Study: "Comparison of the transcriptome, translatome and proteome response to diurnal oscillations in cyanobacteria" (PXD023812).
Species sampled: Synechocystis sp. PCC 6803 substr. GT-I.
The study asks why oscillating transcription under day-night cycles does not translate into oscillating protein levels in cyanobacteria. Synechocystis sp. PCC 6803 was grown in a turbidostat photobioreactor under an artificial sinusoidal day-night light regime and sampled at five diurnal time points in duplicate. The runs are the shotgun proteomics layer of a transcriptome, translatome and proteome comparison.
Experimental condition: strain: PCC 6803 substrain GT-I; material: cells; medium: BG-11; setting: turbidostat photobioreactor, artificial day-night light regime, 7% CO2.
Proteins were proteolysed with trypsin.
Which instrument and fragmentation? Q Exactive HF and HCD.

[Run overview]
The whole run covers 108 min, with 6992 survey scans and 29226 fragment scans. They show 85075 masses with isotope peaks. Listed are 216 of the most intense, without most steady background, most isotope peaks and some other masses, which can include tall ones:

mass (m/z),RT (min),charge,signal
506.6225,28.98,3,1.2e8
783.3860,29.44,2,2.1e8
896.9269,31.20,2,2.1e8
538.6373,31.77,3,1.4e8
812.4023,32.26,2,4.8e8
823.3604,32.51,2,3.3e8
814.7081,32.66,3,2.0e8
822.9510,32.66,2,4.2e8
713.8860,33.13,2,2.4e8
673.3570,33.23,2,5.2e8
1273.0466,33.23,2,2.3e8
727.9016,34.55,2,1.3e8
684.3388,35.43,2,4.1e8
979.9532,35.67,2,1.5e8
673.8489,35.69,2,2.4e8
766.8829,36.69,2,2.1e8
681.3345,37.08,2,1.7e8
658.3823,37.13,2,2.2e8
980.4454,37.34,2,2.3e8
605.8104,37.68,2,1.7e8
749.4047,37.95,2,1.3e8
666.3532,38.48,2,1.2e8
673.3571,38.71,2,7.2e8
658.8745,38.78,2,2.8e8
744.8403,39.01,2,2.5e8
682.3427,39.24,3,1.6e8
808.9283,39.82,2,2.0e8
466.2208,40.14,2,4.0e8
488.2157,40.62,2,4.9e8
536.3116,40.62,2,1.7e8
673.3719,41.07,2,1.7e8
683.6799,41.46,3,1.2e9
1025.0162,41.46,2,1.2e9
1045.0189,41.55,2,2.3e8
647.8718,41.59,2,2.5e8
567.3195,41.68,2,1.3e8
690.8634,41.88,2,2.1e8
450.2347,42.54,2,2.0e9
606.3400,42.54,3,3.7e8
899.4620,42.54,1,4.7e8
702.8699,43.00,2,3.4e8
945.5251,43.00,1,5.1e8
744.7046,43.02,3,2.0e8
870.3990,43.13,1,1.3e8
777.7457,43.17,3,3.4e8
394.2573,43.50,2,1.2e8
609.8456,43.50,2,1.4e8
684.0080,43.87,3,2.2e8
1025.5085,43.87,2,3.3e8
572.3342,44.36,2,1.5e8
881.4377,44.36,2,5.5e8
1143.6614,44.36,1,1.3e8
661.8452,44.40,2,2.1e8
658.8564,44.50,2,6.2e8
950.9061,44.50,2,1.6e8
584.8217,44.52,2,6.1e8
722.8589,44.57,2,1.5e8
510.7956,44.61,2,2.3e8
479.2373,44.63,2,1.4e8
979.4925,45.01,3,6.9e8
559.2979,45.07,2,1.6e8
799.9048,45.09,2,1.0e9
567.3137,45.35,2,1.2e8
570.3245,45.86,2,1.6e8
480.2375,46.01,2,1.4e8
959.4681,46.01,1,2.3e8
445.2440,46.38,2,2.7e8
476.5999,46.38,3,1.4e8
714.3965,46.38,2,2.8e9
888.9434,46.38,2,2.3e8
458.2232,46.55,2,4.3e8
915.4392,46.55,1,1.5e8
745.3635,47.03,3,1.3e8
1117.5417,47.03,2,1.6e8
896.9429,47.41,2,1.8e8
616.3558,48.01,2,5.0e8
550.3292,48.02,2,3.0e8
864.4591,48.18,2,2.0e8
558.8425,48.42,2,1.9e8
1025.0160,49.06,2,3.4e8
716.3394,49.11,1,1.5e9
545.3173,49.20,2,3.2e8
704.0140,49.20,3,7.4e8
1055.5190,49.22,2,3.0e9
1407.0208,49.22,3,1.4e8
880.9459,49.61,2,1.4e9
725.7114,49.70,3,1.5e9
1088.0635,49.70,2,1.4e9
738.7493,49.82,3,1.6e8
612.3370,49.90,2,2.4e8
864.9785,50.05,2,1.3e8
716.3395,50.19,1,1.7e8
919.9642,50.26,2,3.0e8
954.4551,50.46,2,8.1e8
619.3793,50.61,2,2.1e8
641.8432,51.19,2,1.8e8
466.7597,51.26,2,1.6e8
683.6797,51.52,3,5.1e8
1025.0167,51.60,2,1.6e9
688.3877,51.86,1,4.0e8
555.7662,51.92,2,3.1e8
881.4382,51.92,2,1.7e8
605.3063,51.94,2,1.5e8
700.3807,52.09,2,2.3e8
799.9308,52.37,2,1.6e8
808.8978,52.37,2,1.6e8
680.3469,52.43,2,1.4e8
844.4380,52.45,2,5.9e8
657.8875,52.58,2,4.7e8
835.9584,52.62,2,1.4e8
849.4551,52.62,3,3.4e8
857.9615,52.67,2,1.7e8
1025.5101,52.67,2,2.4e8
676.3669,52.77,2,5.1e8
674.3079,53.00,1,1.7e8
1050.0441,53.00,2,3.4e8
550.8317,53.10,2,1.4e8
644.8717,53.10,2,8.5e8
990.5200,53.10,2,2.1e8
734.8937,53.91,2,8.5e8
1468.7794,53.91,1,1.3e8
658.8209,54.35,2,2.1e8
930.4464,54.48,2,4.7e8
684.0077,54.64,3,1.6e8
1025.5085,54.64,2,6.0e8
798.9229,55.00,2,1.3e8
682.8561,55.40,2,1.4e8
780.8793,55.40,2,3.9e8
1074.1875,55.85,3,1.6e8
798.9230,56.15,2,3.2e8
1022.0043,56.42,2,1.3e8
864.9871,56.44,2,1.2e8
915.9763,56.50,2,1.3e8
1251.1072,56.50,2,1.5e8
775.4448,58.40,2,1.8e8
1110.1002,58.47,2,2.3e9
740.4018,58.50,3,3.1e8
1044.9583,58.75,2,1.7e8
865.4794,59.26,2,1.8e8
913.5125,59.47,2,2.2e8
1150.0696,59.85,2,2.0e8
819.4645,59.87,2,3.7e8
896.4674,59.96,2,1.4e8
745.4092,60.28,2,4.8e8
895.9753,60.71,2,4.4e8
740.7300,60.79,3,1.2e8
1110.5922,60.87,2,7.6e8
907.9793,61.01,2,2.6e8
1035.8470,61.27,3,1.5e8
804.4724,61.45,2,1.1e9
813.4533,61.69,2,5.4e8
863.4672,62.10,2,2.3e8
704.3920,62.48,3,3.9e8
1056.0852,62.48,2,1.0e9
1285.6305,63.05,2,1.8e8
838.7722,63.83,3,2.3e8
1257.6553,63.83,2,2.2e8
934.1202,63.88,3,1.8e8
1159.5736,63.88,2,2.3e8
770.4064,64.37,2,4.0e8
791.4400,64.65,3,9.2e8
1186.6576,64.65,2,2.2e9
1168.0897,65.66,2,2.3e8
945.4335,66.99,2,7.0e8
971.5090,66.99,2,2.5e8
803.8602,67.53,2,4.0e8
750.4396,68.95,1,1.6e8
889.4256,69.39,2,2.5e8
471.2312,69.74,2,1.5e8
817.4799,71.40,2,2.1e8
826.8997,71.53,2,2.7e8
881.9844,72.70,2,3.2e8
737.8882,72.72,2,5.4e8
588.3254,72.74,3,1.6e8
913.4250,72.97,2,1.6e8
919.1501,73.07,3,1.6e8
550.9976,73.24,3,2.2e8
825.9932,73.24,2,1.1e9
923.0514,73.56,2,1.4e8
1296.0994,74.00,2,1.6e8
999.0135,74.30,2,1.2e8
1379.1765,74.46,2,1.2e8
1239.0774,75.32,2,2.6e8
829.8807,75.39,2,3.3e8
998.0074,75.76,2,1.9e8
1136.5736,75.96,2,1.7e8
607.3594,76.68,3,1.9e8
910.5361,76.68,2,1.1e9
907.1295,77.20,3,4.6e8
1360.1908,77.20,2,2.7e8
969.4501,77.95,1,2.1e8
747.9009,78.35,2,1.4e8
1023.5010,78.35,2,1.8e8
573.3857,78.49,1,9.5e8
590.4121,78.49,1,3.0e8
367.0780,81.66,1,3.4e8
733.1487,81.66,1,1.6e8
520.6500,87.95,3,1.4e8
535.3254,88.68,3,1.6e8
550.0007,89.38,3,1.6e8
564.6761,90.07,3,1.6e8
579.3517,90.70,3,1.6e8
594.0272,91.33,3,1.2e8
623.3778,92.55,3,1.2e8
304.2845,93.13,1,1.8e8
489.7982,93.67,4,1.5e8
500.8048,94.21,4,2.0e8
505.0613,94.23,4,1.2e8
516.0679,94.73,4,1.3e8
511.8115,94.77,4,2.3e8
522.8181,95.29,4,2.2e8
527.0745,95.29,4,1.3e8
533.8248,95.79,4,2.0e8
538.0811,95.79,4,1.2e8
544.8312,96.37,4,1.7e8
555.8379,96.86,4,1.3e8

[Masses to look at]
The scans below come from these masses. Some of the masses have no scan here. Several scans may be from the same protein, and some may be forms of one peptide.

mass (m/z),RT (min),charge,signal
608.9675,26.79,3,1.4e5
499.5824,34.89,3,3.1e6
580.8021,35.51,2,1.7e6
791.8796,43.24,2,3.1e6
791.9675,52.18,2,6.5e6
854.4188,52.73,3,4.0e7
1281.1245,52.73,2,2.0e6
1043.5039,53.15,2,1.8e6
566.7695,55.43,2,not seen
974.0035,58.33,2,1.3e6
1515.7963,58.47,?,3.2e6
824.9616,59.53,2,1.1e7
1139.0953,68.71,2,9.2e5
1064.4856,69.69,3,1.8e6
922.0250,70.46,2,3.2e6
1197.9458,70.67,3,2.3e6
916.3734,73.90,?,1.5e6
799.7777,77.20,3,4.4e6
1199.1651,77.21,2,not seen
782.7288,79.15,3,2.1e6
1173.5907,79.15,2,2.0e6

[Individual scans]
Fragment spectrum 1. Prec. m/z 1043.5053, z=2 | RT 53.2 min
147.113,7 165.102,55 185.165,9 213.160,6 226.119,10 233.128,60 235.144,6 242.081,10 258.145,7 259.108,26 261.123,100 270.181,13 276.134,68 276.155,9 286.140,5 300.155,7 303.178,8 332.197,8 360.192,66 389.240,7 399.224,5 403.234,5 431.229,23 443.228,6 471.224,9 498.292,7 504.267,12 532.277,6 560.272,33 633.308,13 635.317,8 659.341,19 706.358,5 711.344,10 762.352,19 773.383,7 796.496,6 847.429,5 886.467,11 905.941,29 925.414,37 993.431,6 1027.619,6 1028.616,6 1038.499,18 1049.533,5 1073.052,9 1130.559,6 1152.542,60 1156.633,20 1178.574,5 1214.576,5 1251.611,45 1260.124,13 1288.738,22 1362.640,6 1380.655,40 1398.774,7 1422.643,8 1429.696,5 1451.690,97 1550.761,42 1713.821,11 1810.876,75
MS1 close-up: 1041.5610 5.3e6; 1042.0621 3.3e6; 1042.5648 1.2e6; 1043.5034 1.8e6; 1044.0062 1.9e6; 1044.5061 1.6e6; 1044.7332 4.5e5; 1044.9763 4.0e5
Peptide candidates: {"FQPYVAEVNLYEEDIEK": "99%"}
Source protein: Protein translocase subunit SecA (secA, Q55709)
Assigned peaks: 147.113 y1 +K, 276.155 y2 +E, 389.240 y3 +I, 504.267 y4 +D, 633.308 y5 +E, 762.352 y6 +E, 925.414 y7 +Y, 1038.499 y8 +L, 1152.542 y9 +N, 1251.611 y10 +V, 1380.655 y11 +E, 1451.690 y12 +A, 1550.761 y13 +V, 1713.821 y14 +Y, 905.941 y15^2 +P, 276.134 b2 +FQ, 635.317 b5 +PYV, 706.358 b6 +A, 258.145 y2-H2O, 1362.640 y11-H2O, 259.108 b2-NH3, 226.119 internal QP, 233.128 internal PY-CO, 261.123 internal PY, 300.155 internal VAE, 360.192 internal PYV, 399.224 internal VAEV, 431.229 internal PYVA, 560.272 internal PYVAE, 659.341 internal PYVAEV

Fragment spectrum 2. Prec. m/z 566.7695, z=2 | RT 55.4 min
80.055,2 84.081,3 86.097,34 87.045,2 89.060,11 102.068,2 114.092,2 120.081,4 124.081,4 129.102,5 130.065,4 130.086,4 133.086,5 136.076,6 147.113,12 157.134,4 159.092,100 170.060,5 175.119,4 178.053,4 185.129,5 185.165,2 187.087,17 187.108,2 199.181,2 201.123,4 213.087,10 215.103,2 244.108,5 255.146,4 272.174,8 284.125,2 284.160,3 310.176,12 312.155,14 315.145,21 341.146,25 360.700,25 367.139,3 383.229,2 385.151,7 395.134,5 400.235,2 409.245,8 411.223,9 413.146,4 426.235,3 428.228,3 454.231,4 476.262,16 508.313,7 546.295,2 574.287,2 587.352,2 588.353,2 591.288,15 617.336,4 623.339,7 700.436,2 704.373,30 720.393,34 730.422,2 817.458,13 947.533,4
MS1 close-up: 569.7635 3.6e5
Peptide candidates: {"(pyro)-QDWPDVVYK": "99%"}
Source protein: Protein translocase subunit SecA (secA, Q55709)
Assigned peaks: 147.113 y1 +K, 310.176 y2 +Y, 409.245 y3 +V, 508.313 y4 +V, 623.339 y5 +D, 720.393 y6 +P, 360.700 y6^2, 413.146 b3 +(pyro)-QDW, 129.102 y1-H2O, 130.086 y1-NH3, 395.134 b3-H2O, 385.151 a3, 187.108 internal DV-CO, 213.087 internal PD, 215.103 internal DV, 312.155 internal PDV, 411.223 internal PDVV, 574.287 internal PDVVY, 84.081 immonium K-NH3, 136.076 immonium Y, 159.092 immonium W
Apparently also in the isolation window: AGWILDGFPR (2+), giving 175.119 y1, 272.174 y2, 315.145 b3, 428.228 b4, 476.262 y4, 591.288 y5, 704.373 y6, 817.458 y7

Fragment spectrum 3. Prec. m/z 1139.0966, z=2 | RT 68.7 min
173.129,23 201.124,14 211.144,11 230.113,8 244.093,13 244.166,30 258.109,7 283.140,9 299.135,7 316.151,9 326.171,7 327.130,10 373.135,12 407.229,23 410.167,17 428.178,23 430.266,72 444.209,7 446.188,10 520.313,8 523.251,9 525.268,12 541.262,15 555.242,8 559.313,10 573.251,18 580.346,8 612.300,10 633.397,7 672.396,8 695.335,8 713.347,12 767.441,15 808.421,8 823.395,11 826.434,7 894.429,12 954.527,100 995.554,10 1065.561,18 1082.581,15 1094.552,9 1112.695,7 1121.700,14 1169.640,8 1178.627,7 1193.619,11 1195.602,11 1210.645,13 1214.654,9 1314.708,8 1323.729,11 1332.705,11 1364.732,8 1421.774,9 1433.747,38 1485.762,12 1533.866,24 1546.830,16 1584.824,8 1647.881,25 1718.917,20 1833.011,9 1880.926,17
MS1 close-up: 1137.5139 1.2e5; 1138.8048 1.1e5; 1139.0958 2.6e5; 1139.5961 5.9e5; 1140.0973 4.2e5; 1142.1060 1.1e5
Peptide candidates: {"ESQTLATITYQNFFLLYPK": "99%"}
Source protein: Protein translocase subunit SecA (secA, Q55709)
Assigned peaks: 244.166 y2 +PK, 407.229 y3 +Y, 520.313 y4 +L, 633.397 y5 +L, 1169.640 y9, 1332.705 y10 +Y, 1433.747 y11 +T, 1546.830 y12 +I, 1647.881 y13 +T, 1718.917 y14 +A, 446.188 b4, 1065.561 y18-H2O^2, 327.130 b3-H2O, 428.178 b4-H2O, 541.262 b5-H2O, 612.300 b6-H2O, 713.347 b7-H2O, 826.434 b8-H2O

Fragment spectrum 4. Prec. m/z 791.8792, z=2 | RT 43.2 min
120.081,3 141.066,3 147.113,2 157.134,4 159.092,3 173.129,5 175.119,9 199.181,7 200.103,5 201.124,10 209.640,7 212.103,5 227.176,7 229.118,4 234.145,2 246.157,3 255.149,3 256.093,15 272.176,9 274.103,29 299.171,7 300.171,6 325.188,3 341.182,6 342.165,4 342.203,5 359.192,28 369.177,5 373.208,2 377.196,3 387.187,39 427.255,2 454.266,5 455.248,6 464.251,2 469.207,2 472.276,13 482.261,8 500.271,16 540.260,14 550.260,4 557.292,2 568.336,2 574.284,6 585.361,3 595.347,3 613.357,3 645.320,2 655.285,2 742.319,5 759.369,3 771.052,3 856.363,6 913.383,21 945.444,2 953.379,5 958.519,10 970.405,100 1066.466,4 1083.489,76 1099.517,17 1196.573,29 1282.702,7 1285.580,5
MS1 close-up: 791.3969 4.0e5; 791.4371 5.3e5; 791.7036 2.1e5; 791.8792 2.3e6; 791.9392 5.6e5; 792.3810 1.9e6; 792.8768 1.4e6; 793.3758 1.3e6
Peptide candidates: {"GTDIILGGNSDYMAR": "99%"}
Source protein: Protein translocase subunit SecA (secA, Q55709)
Assigned peaks: 175.119 y1 +R, 246.157 y2 +A, 377.196 y3 +M, 540.260 y4 +Y, 655.285 y5 +D, 742.319 y6 +S, 856.363 y7 +N, 913.383 y8 +G, 970.405 y9 +G, 1083.489 y10 +L, 1196.573 y11 +I, 274.103 b3 +GTD, 387.187 b4 +I, 500.271 b5 +I, 613.357 b6 +L, 953.379 y9-NH3, 1066.466 y10-NH3, 141.066 b2-H2O, 256.093 b3-H2O, 369.177 b4-H2O, 482.261 b5-H2O, 595.347 b6-H2O, 359.192 a4, 472.276 a5, 585.361 a6, 199.181 internal II-CO, 201.124 internal DI-CO, 227.176 internal II, 229.118 internal DI, 342.203 internal DII

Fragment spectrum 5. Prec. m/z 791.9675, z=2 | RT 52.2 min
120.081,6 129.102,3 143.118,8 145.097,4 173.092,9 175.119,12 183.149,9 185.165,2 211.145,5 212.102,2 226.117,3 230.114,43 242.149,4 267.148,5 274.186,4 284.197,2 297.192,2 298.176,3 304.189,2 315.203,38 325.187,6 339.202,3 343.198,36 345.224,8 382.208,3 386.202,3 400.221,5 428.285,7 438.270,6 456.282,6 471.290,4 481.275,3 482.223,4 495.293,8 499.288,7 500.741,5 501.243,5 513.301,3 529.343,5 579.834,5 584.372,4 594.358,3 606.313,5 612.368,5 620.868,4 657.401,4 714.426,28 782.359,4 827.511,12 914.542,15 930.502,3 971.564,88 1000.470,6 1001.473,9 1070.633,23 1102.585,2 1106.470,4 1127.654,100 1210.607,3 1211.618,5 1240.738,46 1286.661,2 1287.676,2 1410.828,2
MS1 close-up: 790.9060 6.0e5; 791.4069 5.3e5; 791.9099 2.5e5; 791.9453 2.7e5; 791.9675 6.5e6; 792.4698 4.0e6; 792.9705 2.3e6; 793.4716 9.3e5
Peptide candidates: {"TAGIIGVGSIGQAIAVR": "99%"}
Source protein: D-isomer specific 2-hydroxyacid dehydrogenase family (slr2123, P73990)
Assigned peaks: 175.119 y1 +R, 274.186 y2 +V, 345.224 y3 +A, 529.343 y5 +AI, 657.401 y6 +Q, 714.426 y7 +G, 827.511 y8 +I, 914.542 y9 +S, 971.564 y10 +G, 1070.633 y11 +V, 1127.654 y12 +G, 1240.738 y13 +I, 620.868 y13^2, 173.092 b2 +TA, 230.114 b3 +G, 343.198 b4 +I, 456.282 b5 +I, 513.301 b6 +G, 612.368 b7 +V, 212.102 b3-H2O, 325.187 b4-H2O, 438.270 b5-H2O, 495.293 b6-H2O, 594.358 b7-H2O, 145.097 a2, 315.203 a4, 428.285 a5, 584.372 a7, 242.149 internal AGI, 284.197 internal GII, 386.202 internal SIGQ

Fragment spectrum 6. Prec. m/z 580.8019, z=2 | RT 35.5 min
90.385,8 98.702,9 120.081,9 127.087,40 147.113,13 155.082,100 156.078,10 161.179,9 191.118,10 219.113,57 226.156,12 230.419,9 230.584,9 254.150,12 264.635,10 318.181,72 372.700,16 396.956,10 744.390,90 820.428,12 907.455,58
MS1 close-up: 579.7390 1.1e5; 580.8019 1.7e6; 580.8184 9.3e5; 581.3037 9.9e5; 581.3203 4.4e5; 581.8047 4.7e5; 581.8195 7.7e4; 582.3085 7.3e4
Peptide candidates: {"GPVSEVNLSMK": "90%"}
Source protein: Carboxysome shell protein CcmK3 (ccmK3, P73406)
Assigned peaks: 147.113 y1 +K, 820.428 y7, 907.455 y8 +S, 155.082 b2 +GP, 254.150 b3 +V, 127.087 a2, 226.156 a3

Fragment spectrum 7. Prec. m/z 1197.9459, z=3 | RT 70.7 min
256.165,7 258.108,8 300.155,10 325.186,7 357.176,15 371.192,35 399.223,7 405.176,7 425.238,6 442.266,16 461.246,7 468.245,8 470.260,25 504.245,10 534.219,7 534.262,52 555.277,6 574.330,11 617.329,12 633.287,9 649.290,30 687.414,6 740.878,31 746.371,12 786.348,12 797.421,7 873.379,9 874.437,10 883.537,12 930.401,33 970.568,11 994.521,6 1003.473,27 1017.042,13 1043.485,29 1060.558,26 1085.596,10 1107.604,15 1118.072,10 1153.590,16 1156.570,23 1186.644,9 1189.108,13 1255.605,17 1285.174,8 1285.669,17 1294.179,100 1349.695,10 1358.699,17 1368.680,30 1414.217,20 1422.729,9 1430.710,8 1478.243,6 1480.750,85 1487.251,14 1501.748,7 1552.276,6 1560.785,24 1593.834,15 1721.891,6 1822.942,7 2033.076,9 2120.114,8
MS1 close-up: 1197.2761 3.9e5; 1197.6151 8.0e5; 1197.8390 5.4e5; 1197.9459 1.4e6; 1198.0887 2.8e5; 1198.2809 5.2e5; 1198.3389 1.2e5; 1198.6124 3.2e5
Peptide candidates: {"AALDVFEQEPLAADSPLTQLPQVILGSHN(deam)GSNTR via the M+2 peak": "85%"}
Source protein: D-isomer specific 2-hydroxyacid dehydrogenase family (slr2123, P73990)
Assigned peaks: 534.262 y5, 649.290 y6 +N(deam), 786.348 y7 +H, 873.379 y8 +S, 930.401 y9 +G, 1043.485 y10 +L, 1156.570 y11 +I, 1480.750 y14 +PQV, 740.878 y14^2, 1593.834 y15 +L, 797.421 y15^2, 1721.891 y16 +Q, 1822.942 y17 +T, 2033.076 y19 +PL, 1017.042 y19^2, 2120.114 y20 +S, 1060.558 y20^2, 1118.072 y21^2 +D, 1153.590 y22^2 +A, 1189.108 y23^2 +A, 1294.179 y25^2 +PL, 1358.699 y26^2 +E, 1422.729 y27^2 +Q, 1487.251 y28^2 +E, 1560.785 y29^2 +F, 256.165 b3 +AAL, 371.192 b4 +D, 470.260 b5 +V, 617.329 b6 +F, 746.371 b7 +E, 874.437 b8 +Q, 1003.473 b9 +E, 1285.174 y25-H2O^2, 1285.669 y25-NH3^2, 1349.695 y26-H2O^2, 1414.217 y27-NH3^2, 1478.243 y28-H2O^2, 1552.276 y29-NH3^2, 442.266 a5, 258.108 internal EQ, 300.155 internal ALD, 325.186 internal PQV, 399.223 internal ALDV, 405.176 internal FEQ, 468.245 internal QEPL, 504.245 internal VFEQ, 534.219 internal FEQE, 555.277 internal PLAADS

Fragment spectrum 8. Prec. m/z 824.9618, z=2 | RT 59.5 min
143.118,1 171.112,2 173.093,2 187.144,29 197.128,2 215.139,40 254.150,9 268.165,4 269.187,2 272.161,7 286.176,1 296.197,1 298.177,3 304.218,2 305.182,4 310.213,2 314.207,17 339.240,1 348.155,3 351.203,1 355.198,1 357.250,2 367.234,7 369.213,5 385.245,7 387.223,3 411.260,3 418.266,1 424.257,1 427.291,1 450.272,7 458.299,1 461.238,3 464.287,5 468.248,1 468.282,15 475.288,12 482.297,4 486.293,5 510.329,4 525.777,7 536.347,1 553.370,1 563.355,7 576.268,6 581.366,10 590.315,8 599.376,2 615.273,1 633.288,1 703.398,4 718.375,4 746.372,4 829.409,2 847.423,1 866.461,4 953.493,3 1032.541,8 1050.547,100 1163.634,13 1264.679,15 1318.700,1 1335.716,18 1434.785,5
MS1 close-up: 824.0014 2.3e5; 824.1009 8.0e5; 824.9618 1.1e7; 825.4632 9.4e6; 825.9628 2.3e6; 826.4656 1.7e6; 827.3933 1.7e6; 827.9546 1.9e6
Peptide candidates: {"TLVATLPSYLN(deam)GLTGK": "99%"}
Source protein: Protein translocase subunit SecA (secA, Q55709)
Assigned peaks: 305.182 y3 +TGK, 418.266 y4 +L, 475.288 y5 +G, 590.315 y6 +N(deam), 703.398 y7 +L, 866.461 y8 +Y, 953.493 y9 +S, 1050.547 y10 +P, 525.777 y10^2, 1163.634 y11 +L, 1264.679 y12 +T, 1335.716 y13 +A, 1434.785 y14 +V, 215.139 b2 +TL, 314.207 b3 +V, 385.245 b4 +A, 486.293 b5 +T, 599.376 b6 +L, 468.248 y9-H2O^2, 1032.541 y10-H2O, 1318.700 y13-NH3, 197.128 b2-H2O, 296.197 b3-H2O, 367.234 b4-H2O, 468.282 b5-H2O, 581.366 b6-H2O, 187.144 a2, 357.250 a4, 458.299 a5, 143.118 internal VA-CO, 171.112 internal VA, 173.093 internal AT, 254.150 internal VAT-H2O, 268.165 internal ATL-H2O, 272.161 internal VAT, 286.176 internal ATL, 298.177 internal LPS, 348.155 internal PSY, 461.238 internal LPSY, 576.268 internal PSYLN(deam), 633.288 internal PSYLN(deam)G

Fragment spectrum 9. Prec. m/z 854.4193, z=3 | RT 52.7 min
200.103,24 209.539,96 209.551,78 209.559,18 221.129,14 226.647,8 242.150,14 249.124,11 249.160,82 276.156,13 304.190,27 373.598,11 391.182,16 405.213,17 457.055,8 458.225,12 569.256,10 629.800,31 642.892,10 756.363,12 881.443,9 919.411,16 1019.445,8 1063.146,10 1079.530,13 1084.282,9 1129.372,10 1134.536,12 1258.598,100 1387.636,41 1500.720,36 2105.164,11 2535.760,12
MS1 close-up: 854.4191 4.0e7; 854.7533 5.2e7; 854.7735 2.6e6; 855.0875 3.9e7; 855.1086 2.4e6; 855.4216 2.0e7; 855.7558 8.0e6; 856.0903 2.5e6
Peptide candidates: {"YLQASDIAAQLEPEIHYEVDEK": "90%"}
Source protein: Protein translocase subunit SecA (secA, Q55709)
Assigned peaks: 276.156 y2 +EK, 391.182 y3 +D, 919.411 y7, 1258.598 y10 +PEI, 629.800 y10^2, 1387.636 y11 +E, 1500.720 y12 +L, 405.213 b3 +YLQ, 881.443 b16-H2O^2, 1134.536 b20-H2O^2, 249.160 a2, 200.103 internal QA, 242.150 internal LQ

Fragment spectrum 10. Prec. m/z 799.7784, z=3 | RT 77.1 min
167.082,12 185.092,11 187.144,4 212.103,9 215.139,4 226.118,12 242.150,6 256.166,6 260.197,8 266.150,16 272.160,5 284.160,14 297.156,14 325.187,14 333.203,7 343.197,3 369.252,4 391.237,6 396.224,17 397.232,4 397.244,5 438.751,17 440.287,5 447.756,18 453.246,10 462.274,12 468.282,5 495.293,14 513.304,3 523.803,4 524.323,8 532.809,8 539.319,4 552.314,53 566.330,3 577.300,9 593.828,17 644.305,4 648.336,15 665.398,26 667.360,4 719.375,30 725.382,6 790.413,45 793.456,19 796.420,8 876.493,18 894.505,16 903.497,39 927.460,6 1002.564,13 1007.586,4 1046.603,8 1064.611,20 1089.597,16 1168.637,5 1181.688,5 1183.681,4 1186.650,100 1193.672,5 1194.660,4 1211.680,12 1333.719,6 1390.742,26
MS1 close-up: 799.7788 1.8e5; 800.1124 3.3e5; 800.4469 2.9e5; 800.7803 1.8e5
Peptide candidates: {"PQAVGVIQTLGFPSVLAAADAMLK": "99%"}
Source protein: Carboxysome shell protein CcmK3 (ccmK3, P73406)
Assigned peaks: 260.197 y2 +LK, 391.237 y3 +M, 462.274 y4 +A, 577.300 y5 +D, 648.336 y6 +A, 719.375 y7 +A, 790.413 y8 +A, 903.497 y9 +L, 1002.564 y10 +V, 1089.597 y11 +S, 1186.650 y12 +P, 593.828 y12^2, 1333.719 y13 +F, 667.360 y13^2, 1390.742 y14 +G, 226.118 b2 +PQ, 297.156 b3 +A, 396.224 b4 +V, 453.246 b5 +G, 552.314 b6 +V, 665.398 b7 +I, 793.456 b8 +Q, 894.505 b9 +T, 1007.586 b10 +L, 1064.611 b11 +G, 1211.680 b12 +F, 1168.637 y12-H2O, 876.493 b9-H2O, 1046.603 b11-H2O, 1193.672 b12-H2O, 1194.660 b12-NH3, 524.323 a6, 1183.681 a12, 167.082 internal PS-H2O, 185.092 internal PS, 187.144 internal TL-CO, 215.139 internal TL, 242.150 internal IQ, 256.166 internal VGV, 266.150 internal PSV-H2O, 272.160 internal TLG, 284.160 internal PSV, 325.187 internal IQT-H2O, 343.197 internal IQT, 369.252 internal VGVI, 397.244 internal PSVL, 468.282 internal PSVLA, 539.319 internal PSVLAA

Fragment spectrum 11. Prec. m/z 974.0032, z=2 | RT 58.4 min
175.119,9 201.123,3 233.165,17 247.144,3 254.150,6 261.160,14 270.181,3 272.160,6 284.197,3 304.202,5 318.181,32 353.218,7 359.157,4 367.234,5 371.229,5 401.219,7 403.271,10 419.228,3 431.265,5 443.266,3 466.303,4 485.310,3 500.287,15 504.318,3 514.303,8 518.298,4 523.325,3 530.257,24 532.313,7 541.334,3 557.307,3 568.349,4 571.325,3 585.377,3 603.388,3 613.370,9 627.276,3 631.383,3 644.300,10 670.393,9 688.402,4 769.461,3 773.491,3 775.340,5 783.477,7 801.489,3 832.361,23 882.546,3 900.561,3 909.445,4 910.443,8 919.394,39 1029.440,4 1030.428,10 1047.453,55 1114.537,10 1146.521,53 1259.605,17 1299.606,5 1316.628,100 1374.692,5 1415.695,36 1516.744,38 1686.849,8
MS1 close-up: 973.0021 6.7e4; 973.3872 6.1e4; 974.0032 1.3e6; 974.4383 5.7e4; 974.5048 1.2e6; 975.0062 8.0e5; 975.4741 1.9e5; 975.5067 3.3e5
Peptide candidates: {"FLGLTVGLVQSGMNPEER": "99%"}
Source protein: Protein translocase subunit SecA (secA, Q55709)
Assigned peaks: 175.119 y1 +R, 530.257 y4 +PEE, 644.300 y5 +N, 775.340 y6 +M, 832.361 y7 +G, 919.394 y8 +S, 1047.453 y9 +Q, 1146.521 y10 +V, 1259.605 y11 +L, 1316.628 y12 +G, 1415.695 y13 +V, 1516.744 y14 +T, 1686.849 y16 +GL, 261.160 b2 +FL, 318.181 b3 +G, 431.265 b4 +L, 532.313 b5 +T, 631.383 b6 +V, 688.402 b7 +G, 801.489 b8 +L, 900.561 b9 +V, 627.276 y5-NH3, 1029.440 y9-H2O, 1030.428 y9-NH3, 1299.606 y12-NH3, 514.303 b5-H2O, 613.370 b6-H2O, 670.393 b7-H2O, 783.477 b8-H2O, 882.546 b9-H2O, 233.165 a2, 403.271 a4, 504.318 a5, 603.388 a6, 773.491 a8, 201.123 internal TV, 254.150 internal GLT-H2O, 270.181 internal VGL, 272.160 internal GLT, 284.197 internal LGL, 371.229 internal GLTV

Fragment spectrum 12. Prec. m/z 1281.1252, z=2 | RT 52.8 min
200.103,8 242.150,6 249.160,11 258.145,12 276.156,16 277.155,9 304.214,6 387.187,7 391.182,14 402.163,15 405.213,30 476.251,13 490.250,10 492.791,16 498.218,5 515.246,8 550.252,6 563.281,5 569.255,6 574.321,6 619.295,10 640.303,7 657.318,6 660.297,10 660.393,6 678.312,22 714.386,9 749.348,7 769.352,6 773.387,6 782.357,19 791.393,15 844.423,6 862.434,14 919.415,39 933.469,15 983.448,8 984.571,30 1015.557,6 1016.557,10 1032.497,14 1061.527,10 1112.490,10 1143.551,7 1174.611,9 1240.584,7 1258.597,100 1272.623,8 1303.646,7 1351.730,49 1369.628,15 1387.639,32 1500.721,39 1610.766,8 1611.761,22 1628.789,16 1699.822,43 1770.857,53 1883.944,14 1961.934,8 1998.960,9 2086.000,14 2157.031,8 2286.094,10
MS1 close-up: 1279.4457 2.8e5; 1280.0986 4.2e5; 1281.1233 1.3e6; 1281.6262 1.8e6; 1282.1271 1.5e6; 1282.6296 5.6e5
Same neutral mass as scan 9, in a different charge state and at about the same time. Shared peaks include that scan's b3, y2, y3, y7, y10, y11 and y12.
Peptide candidates: {"YLQASDIAAQLEPEIHYEVDEK": "99%"}
Source protein: Protein translocase subunit SecA (secA, Q55709)
Assigned peaks: 276.156 y2 +EK, 391.182 y3 +D, 490.250 y4 +V, 619.295 y5 +E, 782.357 y6 +Y, 919.415 y7 +H, 1032.497 y8 +I, 1258.597 y10 +PE, 1387.639 y11 +E, 1500.721 y12 +L, 1628.789 y13 +Q, 1699.822 y14 +A, 1770.857 y15 +A, 1883.944 y16 +I, 1998.960 y17 +D, 2086.000 y18 +S, 2157.031 y19 +A, 277.155 b2 +YL, 405.213 b3 +Q, 476.251 b4 +A, 563.281 b5 +S, 678.312 b6 +D, 791.393 b7 +I, 862.434 b8 +A, 933.469 b9 +A, 1061.527 b10 +Q, 1174.611 b11 +L, 1303.646 b12 +E, 2286.094 b20, 1143.551 b20^2, 258.145 y2-H2O, 1240.584 y10-H2O, 1369.628 y11-H2O, 1610.766 y13-H2O, 1611.761 y13-NH3, 660.297 b6-H2O, 773.387 b7-H2O, 844.423 b8-H2O, 249.160 a2, 1272.623 prec-NH3^2, 200.103 internal QA, 242.150 internal LQ, 387.187 internal ASDI, 402.163 internal QASD, 769.352 internal PEIHYE

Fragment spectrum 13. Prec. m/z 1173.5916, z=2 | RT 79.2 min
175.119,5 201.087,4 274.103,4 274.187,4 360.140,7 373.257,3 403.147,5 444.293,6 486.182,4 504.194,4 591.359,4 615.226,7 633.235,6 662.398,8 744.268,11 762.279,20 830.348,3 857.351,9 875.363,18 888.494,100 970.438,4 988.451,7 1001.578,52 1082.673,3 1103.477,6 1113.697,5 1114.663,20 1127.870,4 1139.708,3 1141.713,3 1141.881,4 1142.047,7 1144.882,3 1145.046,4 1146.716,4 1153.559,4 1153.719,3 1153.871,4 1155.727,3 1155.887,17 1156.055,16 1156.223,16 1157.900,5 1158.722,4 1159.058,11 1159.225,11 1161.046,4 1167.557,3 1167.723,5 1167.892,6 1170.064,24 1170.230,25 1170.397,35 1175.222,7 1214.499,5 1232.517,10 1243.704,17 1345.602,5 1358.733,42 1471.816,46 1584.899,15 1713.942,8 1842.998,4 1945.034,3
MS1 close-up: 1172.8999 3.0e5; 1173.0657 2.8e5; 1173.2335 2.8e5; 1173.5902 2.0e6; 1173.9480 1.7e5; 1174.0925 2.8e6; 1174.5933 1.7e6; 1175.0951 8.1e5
Peptide candidates: {"SDAETEEILDEILPEAFAVVR": "99%"}
Source protein: Protein translocase subunit SecA (secA, Q55709)
Assigned peaks: 175.119 y1 +R, 274.187 y2 +V, 373.257 y3 +V, 444.293 y4 +A, 591.359 y5 +F, 662.398 y6 +A, 888.494 y8 +PE, 1001.578 y9 +L, 1114.663 y10 +I, 1243.704 y11 +E, 1358.733 y12 +D, 1471.816 y13 +L, 1584.899 y14 +I, 1713.942 y15 +E, 1842.998 y16 +E, 274.103 b3 +SDA, 403.147 b4 +E, 504.194 b5 +T, 633.235 b6 +E, 762.279 b7 +E, 875.363 b8 +I, 988.451 b9 +L, 1103.477 b10 +D, 1232.517 b11 +E, 1345.602 b12 +I, 486.182 b5-H2O, 615.226 b6-H2O, 744.268 b7-H2O, 857.351 b8-H2O, 970.438 b9-H2O, 1214.499 b11-H2O, 201.087 internal AE, 360.140 internal ETE

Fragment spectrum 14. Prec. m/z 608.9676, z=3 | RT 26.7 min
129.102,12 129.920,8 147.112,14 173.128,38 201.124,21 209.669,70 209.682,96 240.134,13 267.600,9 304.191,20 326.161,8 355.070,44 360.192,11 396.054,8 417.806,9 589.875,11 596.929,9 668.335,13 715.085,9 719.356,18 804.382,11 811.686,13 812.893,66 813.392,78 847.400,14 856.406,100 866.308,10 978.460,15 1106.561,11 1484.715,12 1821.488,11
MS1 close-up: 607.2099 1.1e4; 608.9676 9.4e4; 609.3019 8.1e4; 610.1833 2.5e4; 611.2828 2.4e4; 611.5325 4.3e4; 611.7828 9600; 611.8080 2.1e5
Peptide candidates: {"LSGMTGTAKTEETELEK": "90%"}
Source protein: Protein translocase subunit SecA (secA, Q55709)
Assigned peaks: 147.112 y1 +K, 978.460 y8, 1106.561 y9 +K, 668.335 y12^2 +GTA, 812.893 y15^2 +GMT, 856.406 y16^2 +S, 201.124 b2 +LS, 129.102 y1-H2O, 804.382 y15-NH3^2, 847.400 y16-H2O^2, 240.134 b3-H2O, 173.128 a2, 813.392 y15^2 13C

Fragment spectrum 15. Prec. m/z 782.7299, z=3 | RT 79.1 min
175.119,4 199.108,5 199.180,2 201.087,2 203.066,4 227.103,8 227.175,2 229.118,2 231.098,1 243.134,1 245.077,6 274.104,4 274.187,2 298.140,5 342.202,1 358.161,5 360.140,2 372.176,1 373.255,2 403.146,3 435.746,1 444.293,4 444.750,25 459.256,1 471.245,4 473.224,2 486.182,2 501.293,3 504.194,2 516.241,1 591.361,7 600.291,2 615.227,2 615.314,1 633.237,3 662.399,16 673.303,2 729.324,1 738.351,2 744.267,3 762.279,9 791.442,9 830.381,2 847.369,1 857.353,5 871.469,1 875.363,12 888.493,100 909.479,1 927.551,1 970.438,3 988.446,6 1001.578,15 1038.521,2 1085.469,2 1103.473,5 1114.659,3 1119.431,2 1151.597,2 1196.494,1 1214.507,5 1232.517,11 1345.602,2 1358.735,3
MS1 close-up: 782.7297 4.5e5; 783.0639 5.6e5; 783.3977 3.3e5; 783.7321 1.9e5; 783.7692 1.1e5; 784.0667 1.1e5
Same neutral mass as scan 13, at another charge and at about the same time. Shared peaks include that scan's y3, y4, y5, y6, y8, y9, y10 and y12.
Peptide candidates: {"SDAETEEILDEILPEAFAVVR": "99%"}
Source protein: Protein translocase subunit SecA (secA, Q55709)
Assigned peaks: 175.119 y1 +R, 274.187 y2 +V, 373.255 y3 +V, 444.293 y4 +A, 591.361 y5 +F, 662.399 y6 +A, 791.442 y7 +E, 888.493 y8 +P, 444.750 y8^2, 1001.578 y9 +L, 501.293 y9^2, 1114.659 y10 +I, 1358.735 y12 +DE, 203.066 b2 +SD, 274.104 b3 +A, 403.146 b4 +E, 504.194 b5 +T, 633.237 b6 +E, 762.279 b7 +E, 875.363 b8 +I, 988.446 b9 +L, 1103.473 b10 +D, 1232.517 b11 +E, 1345.602 b12 +I, 871.469 y8-NH3, 435.746 y8-H2O^2, 486.182 b5-H2O, 615.227 b6-H2O, 744.267 b7-H2O, 857.353 b8-H2O, 970.438 b9-H2O, 1085.469 b10-H2O, 1214.507 b11-H2O, 847.369 a8, 199.108 internal PE-CO, 199.180 internal IL-CO, 201.087 internal AE, 227.103 internal PE, 227.175 internal IL, 229.118 internal LD, 231.098 internal ET, 243.134 internal EI, 245.077 internal DE, 298.140 internal PEA, 342.202 internal ILD, 358.161 internal LDE, 360.140 internal ETE, 372.176 internal EEI, 471.245 internal EILD, 473.224 internal TEEI, 615.314 internal PEAFAV

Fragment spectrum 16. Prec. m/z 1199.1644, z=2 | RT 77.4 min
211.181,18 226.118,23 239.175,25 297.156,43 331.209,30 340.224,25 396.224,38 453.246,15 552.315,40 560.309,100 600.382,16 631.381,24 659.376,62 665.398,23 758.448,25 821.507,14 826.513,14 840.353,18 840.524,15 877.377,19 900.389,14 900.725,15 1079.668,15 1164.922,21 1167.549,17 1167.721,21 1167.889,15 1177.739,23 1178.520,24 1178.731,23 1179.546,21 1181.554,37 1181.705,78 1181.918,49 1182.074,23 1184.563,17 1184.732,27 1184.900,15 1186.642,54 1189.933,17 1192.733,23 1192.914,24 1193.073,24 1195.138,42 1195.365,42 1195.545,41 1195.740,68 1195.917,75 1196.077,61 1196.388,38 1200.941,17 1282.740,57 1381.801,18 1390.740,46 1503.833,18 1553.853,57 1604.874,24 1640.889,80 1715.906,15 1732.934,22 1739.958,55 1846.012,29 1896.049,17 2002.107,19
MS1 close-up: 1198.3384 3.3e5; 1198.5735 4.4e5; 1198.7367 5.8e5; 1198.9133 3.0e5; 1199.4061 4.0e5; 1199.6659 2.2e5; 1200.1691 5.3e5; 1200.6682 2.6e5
Same neutral mass as scan 10, at another charge and at about the same time. Shared peaks include scan 10's b2, b3, b4, b5, b6, b7, y12 and y14.
Peptide candidates: {"PQAVGVIQTLGFPSVLAAADAMLK": "90%"}
Source protein: Carboxysome shell protein CcmK3 (ccmK3, P73406)
Assigned peaks: 1186.642 y12, 1390.740 y14 +GF, 1503.833 y15 +L, 1604.874 y16 +T, 1732.934 y17 +Q, 1846.012 y18 +I, 2002.107 y20 +GV, 226.118 b2 +PQ, 297.156 b3 +A, 396.224 b4 +V, 453.246 b5 +G, 552.315 b6 +V, 665.398 b7 +I, 1715.906 y17-NH3

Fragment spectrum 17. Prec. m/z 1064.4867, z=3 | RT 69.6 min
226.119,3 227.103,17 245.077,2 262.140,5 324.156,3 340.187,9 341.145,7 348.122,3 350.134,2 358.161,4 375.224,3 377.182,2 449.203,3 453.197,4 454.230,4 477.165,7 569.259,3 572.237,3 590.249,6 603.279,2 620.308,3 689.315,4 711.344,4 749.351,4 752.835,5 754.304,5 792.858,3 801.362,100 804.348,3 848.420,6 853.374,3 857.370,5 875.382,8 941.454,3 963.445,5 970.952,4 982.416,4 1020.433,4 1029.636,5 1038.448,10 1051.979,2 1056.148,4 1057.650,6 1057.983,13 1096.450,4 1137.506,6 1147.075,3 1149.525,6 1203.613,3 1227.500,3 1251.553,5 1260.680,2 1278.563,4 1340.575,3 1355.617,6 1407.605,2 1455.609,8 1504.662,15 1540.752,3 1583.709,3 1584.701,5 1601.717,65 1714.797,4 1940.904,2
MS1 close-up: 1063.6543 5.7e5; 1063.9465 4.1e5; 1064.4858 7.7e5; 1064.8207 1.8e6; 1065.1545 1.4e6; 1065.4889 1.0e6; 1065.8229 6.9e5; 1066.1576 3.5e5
Peptide candidates: {"TMDEIVDAYVNPELPPEEWDVENMLDK": "99%"}
Source protein: Protein translocase subunit SecA (secA, Q55709)
Assigned peaks: 262.140 y2 +DK, 375.224 y3 +L, 620.308 y5 +NM, 749.351 y6 +E, 848.420 y7 +V, 963.445 y8 +D, 1149.525 y9 +W, 1278.563 y10 +E, 1407.605 y11 +E, 1504.662 y12 +P, 752.835 y12^2, 1601.717 y13 +P, 801.362 y13^2, 1714.797 y14 +L, 1940.904 y16 +PE, 970.952 y16^2, 348.122 b3 +TMD, 477.165 b4 +E, 590.249 b5 +I, 689.315 b6 +V, 804.348 b7 +D, 875.382 b8 +A, 1038.448 b9 +Y, 1137.506 b10 +V, 1251.553 b11 +N, 603.279 y5-NH3, 1583.709 y13-H2O, 1584.701 y13-NH3, 572.237 b5-H2O, 857.370 b8-H2O, 1020.433 b9-H2O, 227.103 internal PE, 245.077 internal DE, 324.156 internal PPE, 340.187 internal PEL, 341.145 internal NPE, 350.134 internal DAY, 358.161 internal DEI, 377.182 internal YVN, 449.203 internal VDAY, 453.197 internal PPEE, 454.230 internal NPEL, 754.304 internal PPEEWD

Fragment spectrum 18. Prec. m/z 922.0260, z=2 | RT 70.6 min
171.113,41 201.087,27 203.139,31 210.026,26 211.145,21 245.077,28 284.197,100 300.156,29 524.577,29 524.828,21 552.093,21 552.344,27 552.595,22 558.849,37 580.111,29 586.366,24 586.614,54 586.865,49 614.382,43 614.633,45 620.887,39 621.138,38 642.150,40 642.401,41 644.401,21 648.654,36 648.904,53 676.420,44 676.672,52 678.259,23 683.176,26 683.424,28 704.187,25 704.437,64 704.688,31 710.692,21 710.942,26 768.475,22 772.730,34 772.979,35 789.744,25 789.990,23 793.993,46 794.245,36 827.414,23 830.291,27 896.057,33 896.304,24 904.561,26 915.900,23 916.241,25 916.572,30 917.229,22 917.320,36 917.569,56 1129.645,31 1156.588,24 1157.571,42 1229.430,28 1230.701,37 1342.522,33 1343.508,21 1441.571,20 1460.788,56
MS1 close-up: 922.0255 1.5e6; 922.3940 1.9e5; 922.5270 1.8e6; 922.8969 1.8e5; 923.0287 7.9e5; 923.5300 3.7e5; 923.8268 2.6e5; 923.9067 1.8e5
Peptide candidates: {"GILVTETGDIVESVLLGK": "90%"}
Source protein: Slr1122 protein (slr1122, P72645)
Assigned peaks: 1129.645 y11, 1230.701 y12 +T, 1460.788 y14 +TE, 171.113 b2 +GI, 284.197 b3 +L

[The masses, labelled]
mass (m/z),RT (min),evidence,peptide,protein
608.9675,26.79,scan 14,LSGMTGTAKTEETELEK,secA
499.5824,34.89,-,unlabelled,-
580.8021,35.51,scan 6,GPVSEVNLSMK,ccmK3
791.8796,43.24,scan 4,GTDIILGGNSDYMAR,secA
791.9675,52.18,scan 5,TAGIIGVGSIGQAIAVR,D-isomer specific 2-hydroxyacid dehydrogenase family (P73990)
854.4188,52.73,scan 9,YLQASDIAAQLEPEIHYEVDEK,secA
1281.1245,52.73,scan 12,YLQASDIAAQLEPEIHYEVDEK,secA
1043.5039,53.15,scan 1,FQPYVAEVNLYEEDIEK,secA
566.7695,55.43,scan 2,(pyro)-QDWPDVVYK,secA
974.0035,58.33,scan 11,FLGLTVGLVQSGMNPEER,secA
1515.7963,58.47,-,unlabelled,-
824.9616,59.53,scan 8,TLVATLPSYLN(deam)GLTGK,secA
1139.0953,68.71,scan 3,ESQTLATITYQNFFLLYPK,secA
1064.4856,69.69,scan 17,TMDEIVDAYVNPELPPEEWDVENMLDK,secA
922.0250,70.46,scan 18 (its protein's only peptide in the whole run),GILVTETGDIVESVLLGK,Slr1122 protein (P72645) (rests on one peptide)
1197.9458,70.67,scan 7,AALDVFEQEPLAADSPLTQLPQVILGSHN(deam)GSNTR via the M+2 peak,D-isomer specific 2-hydroxyacid dehydrogenase family (P73990)
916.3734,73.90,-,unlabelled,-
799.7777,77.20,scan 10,PQAVGVIQTLGFPSVLAAADAMLK,ccmK3
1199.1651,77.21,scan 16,PQAVGVIQTLGFPSVLAAADAMLK,ccmK3
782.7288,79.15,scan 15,SDAETEEILDEILPEAFAVVR,secA
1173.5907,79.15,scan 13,SDAETEEILDEILPEAFAVVR,secA

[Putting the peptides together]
- Scans 1, 2, 3, 4, 8, 9, 11, 12, 13, 14, 15 and 17: 10 peptides of Protein translocase subunit SecA (secA, Q55709). These scans cover residues 17-33, 55-75, 112-127, 152-169, 239-260, 352-387, 405-413, 496-510 and 776-802 of its 932 residues.
- Scans 5 and 7: 2 peptides of D-isomer specific 2-hydroxyacid dehydrogenase family (slr2123, P73990). These scans cover residues 149-165 and 260-293 of its 318 residues.
- Scans 6, 10 and 16: 2 peptides of Carboxysome shell protein CcmK3 (ccmK3, P73406). These scans cover residues 2-25 and 48-58 of its 103 residues.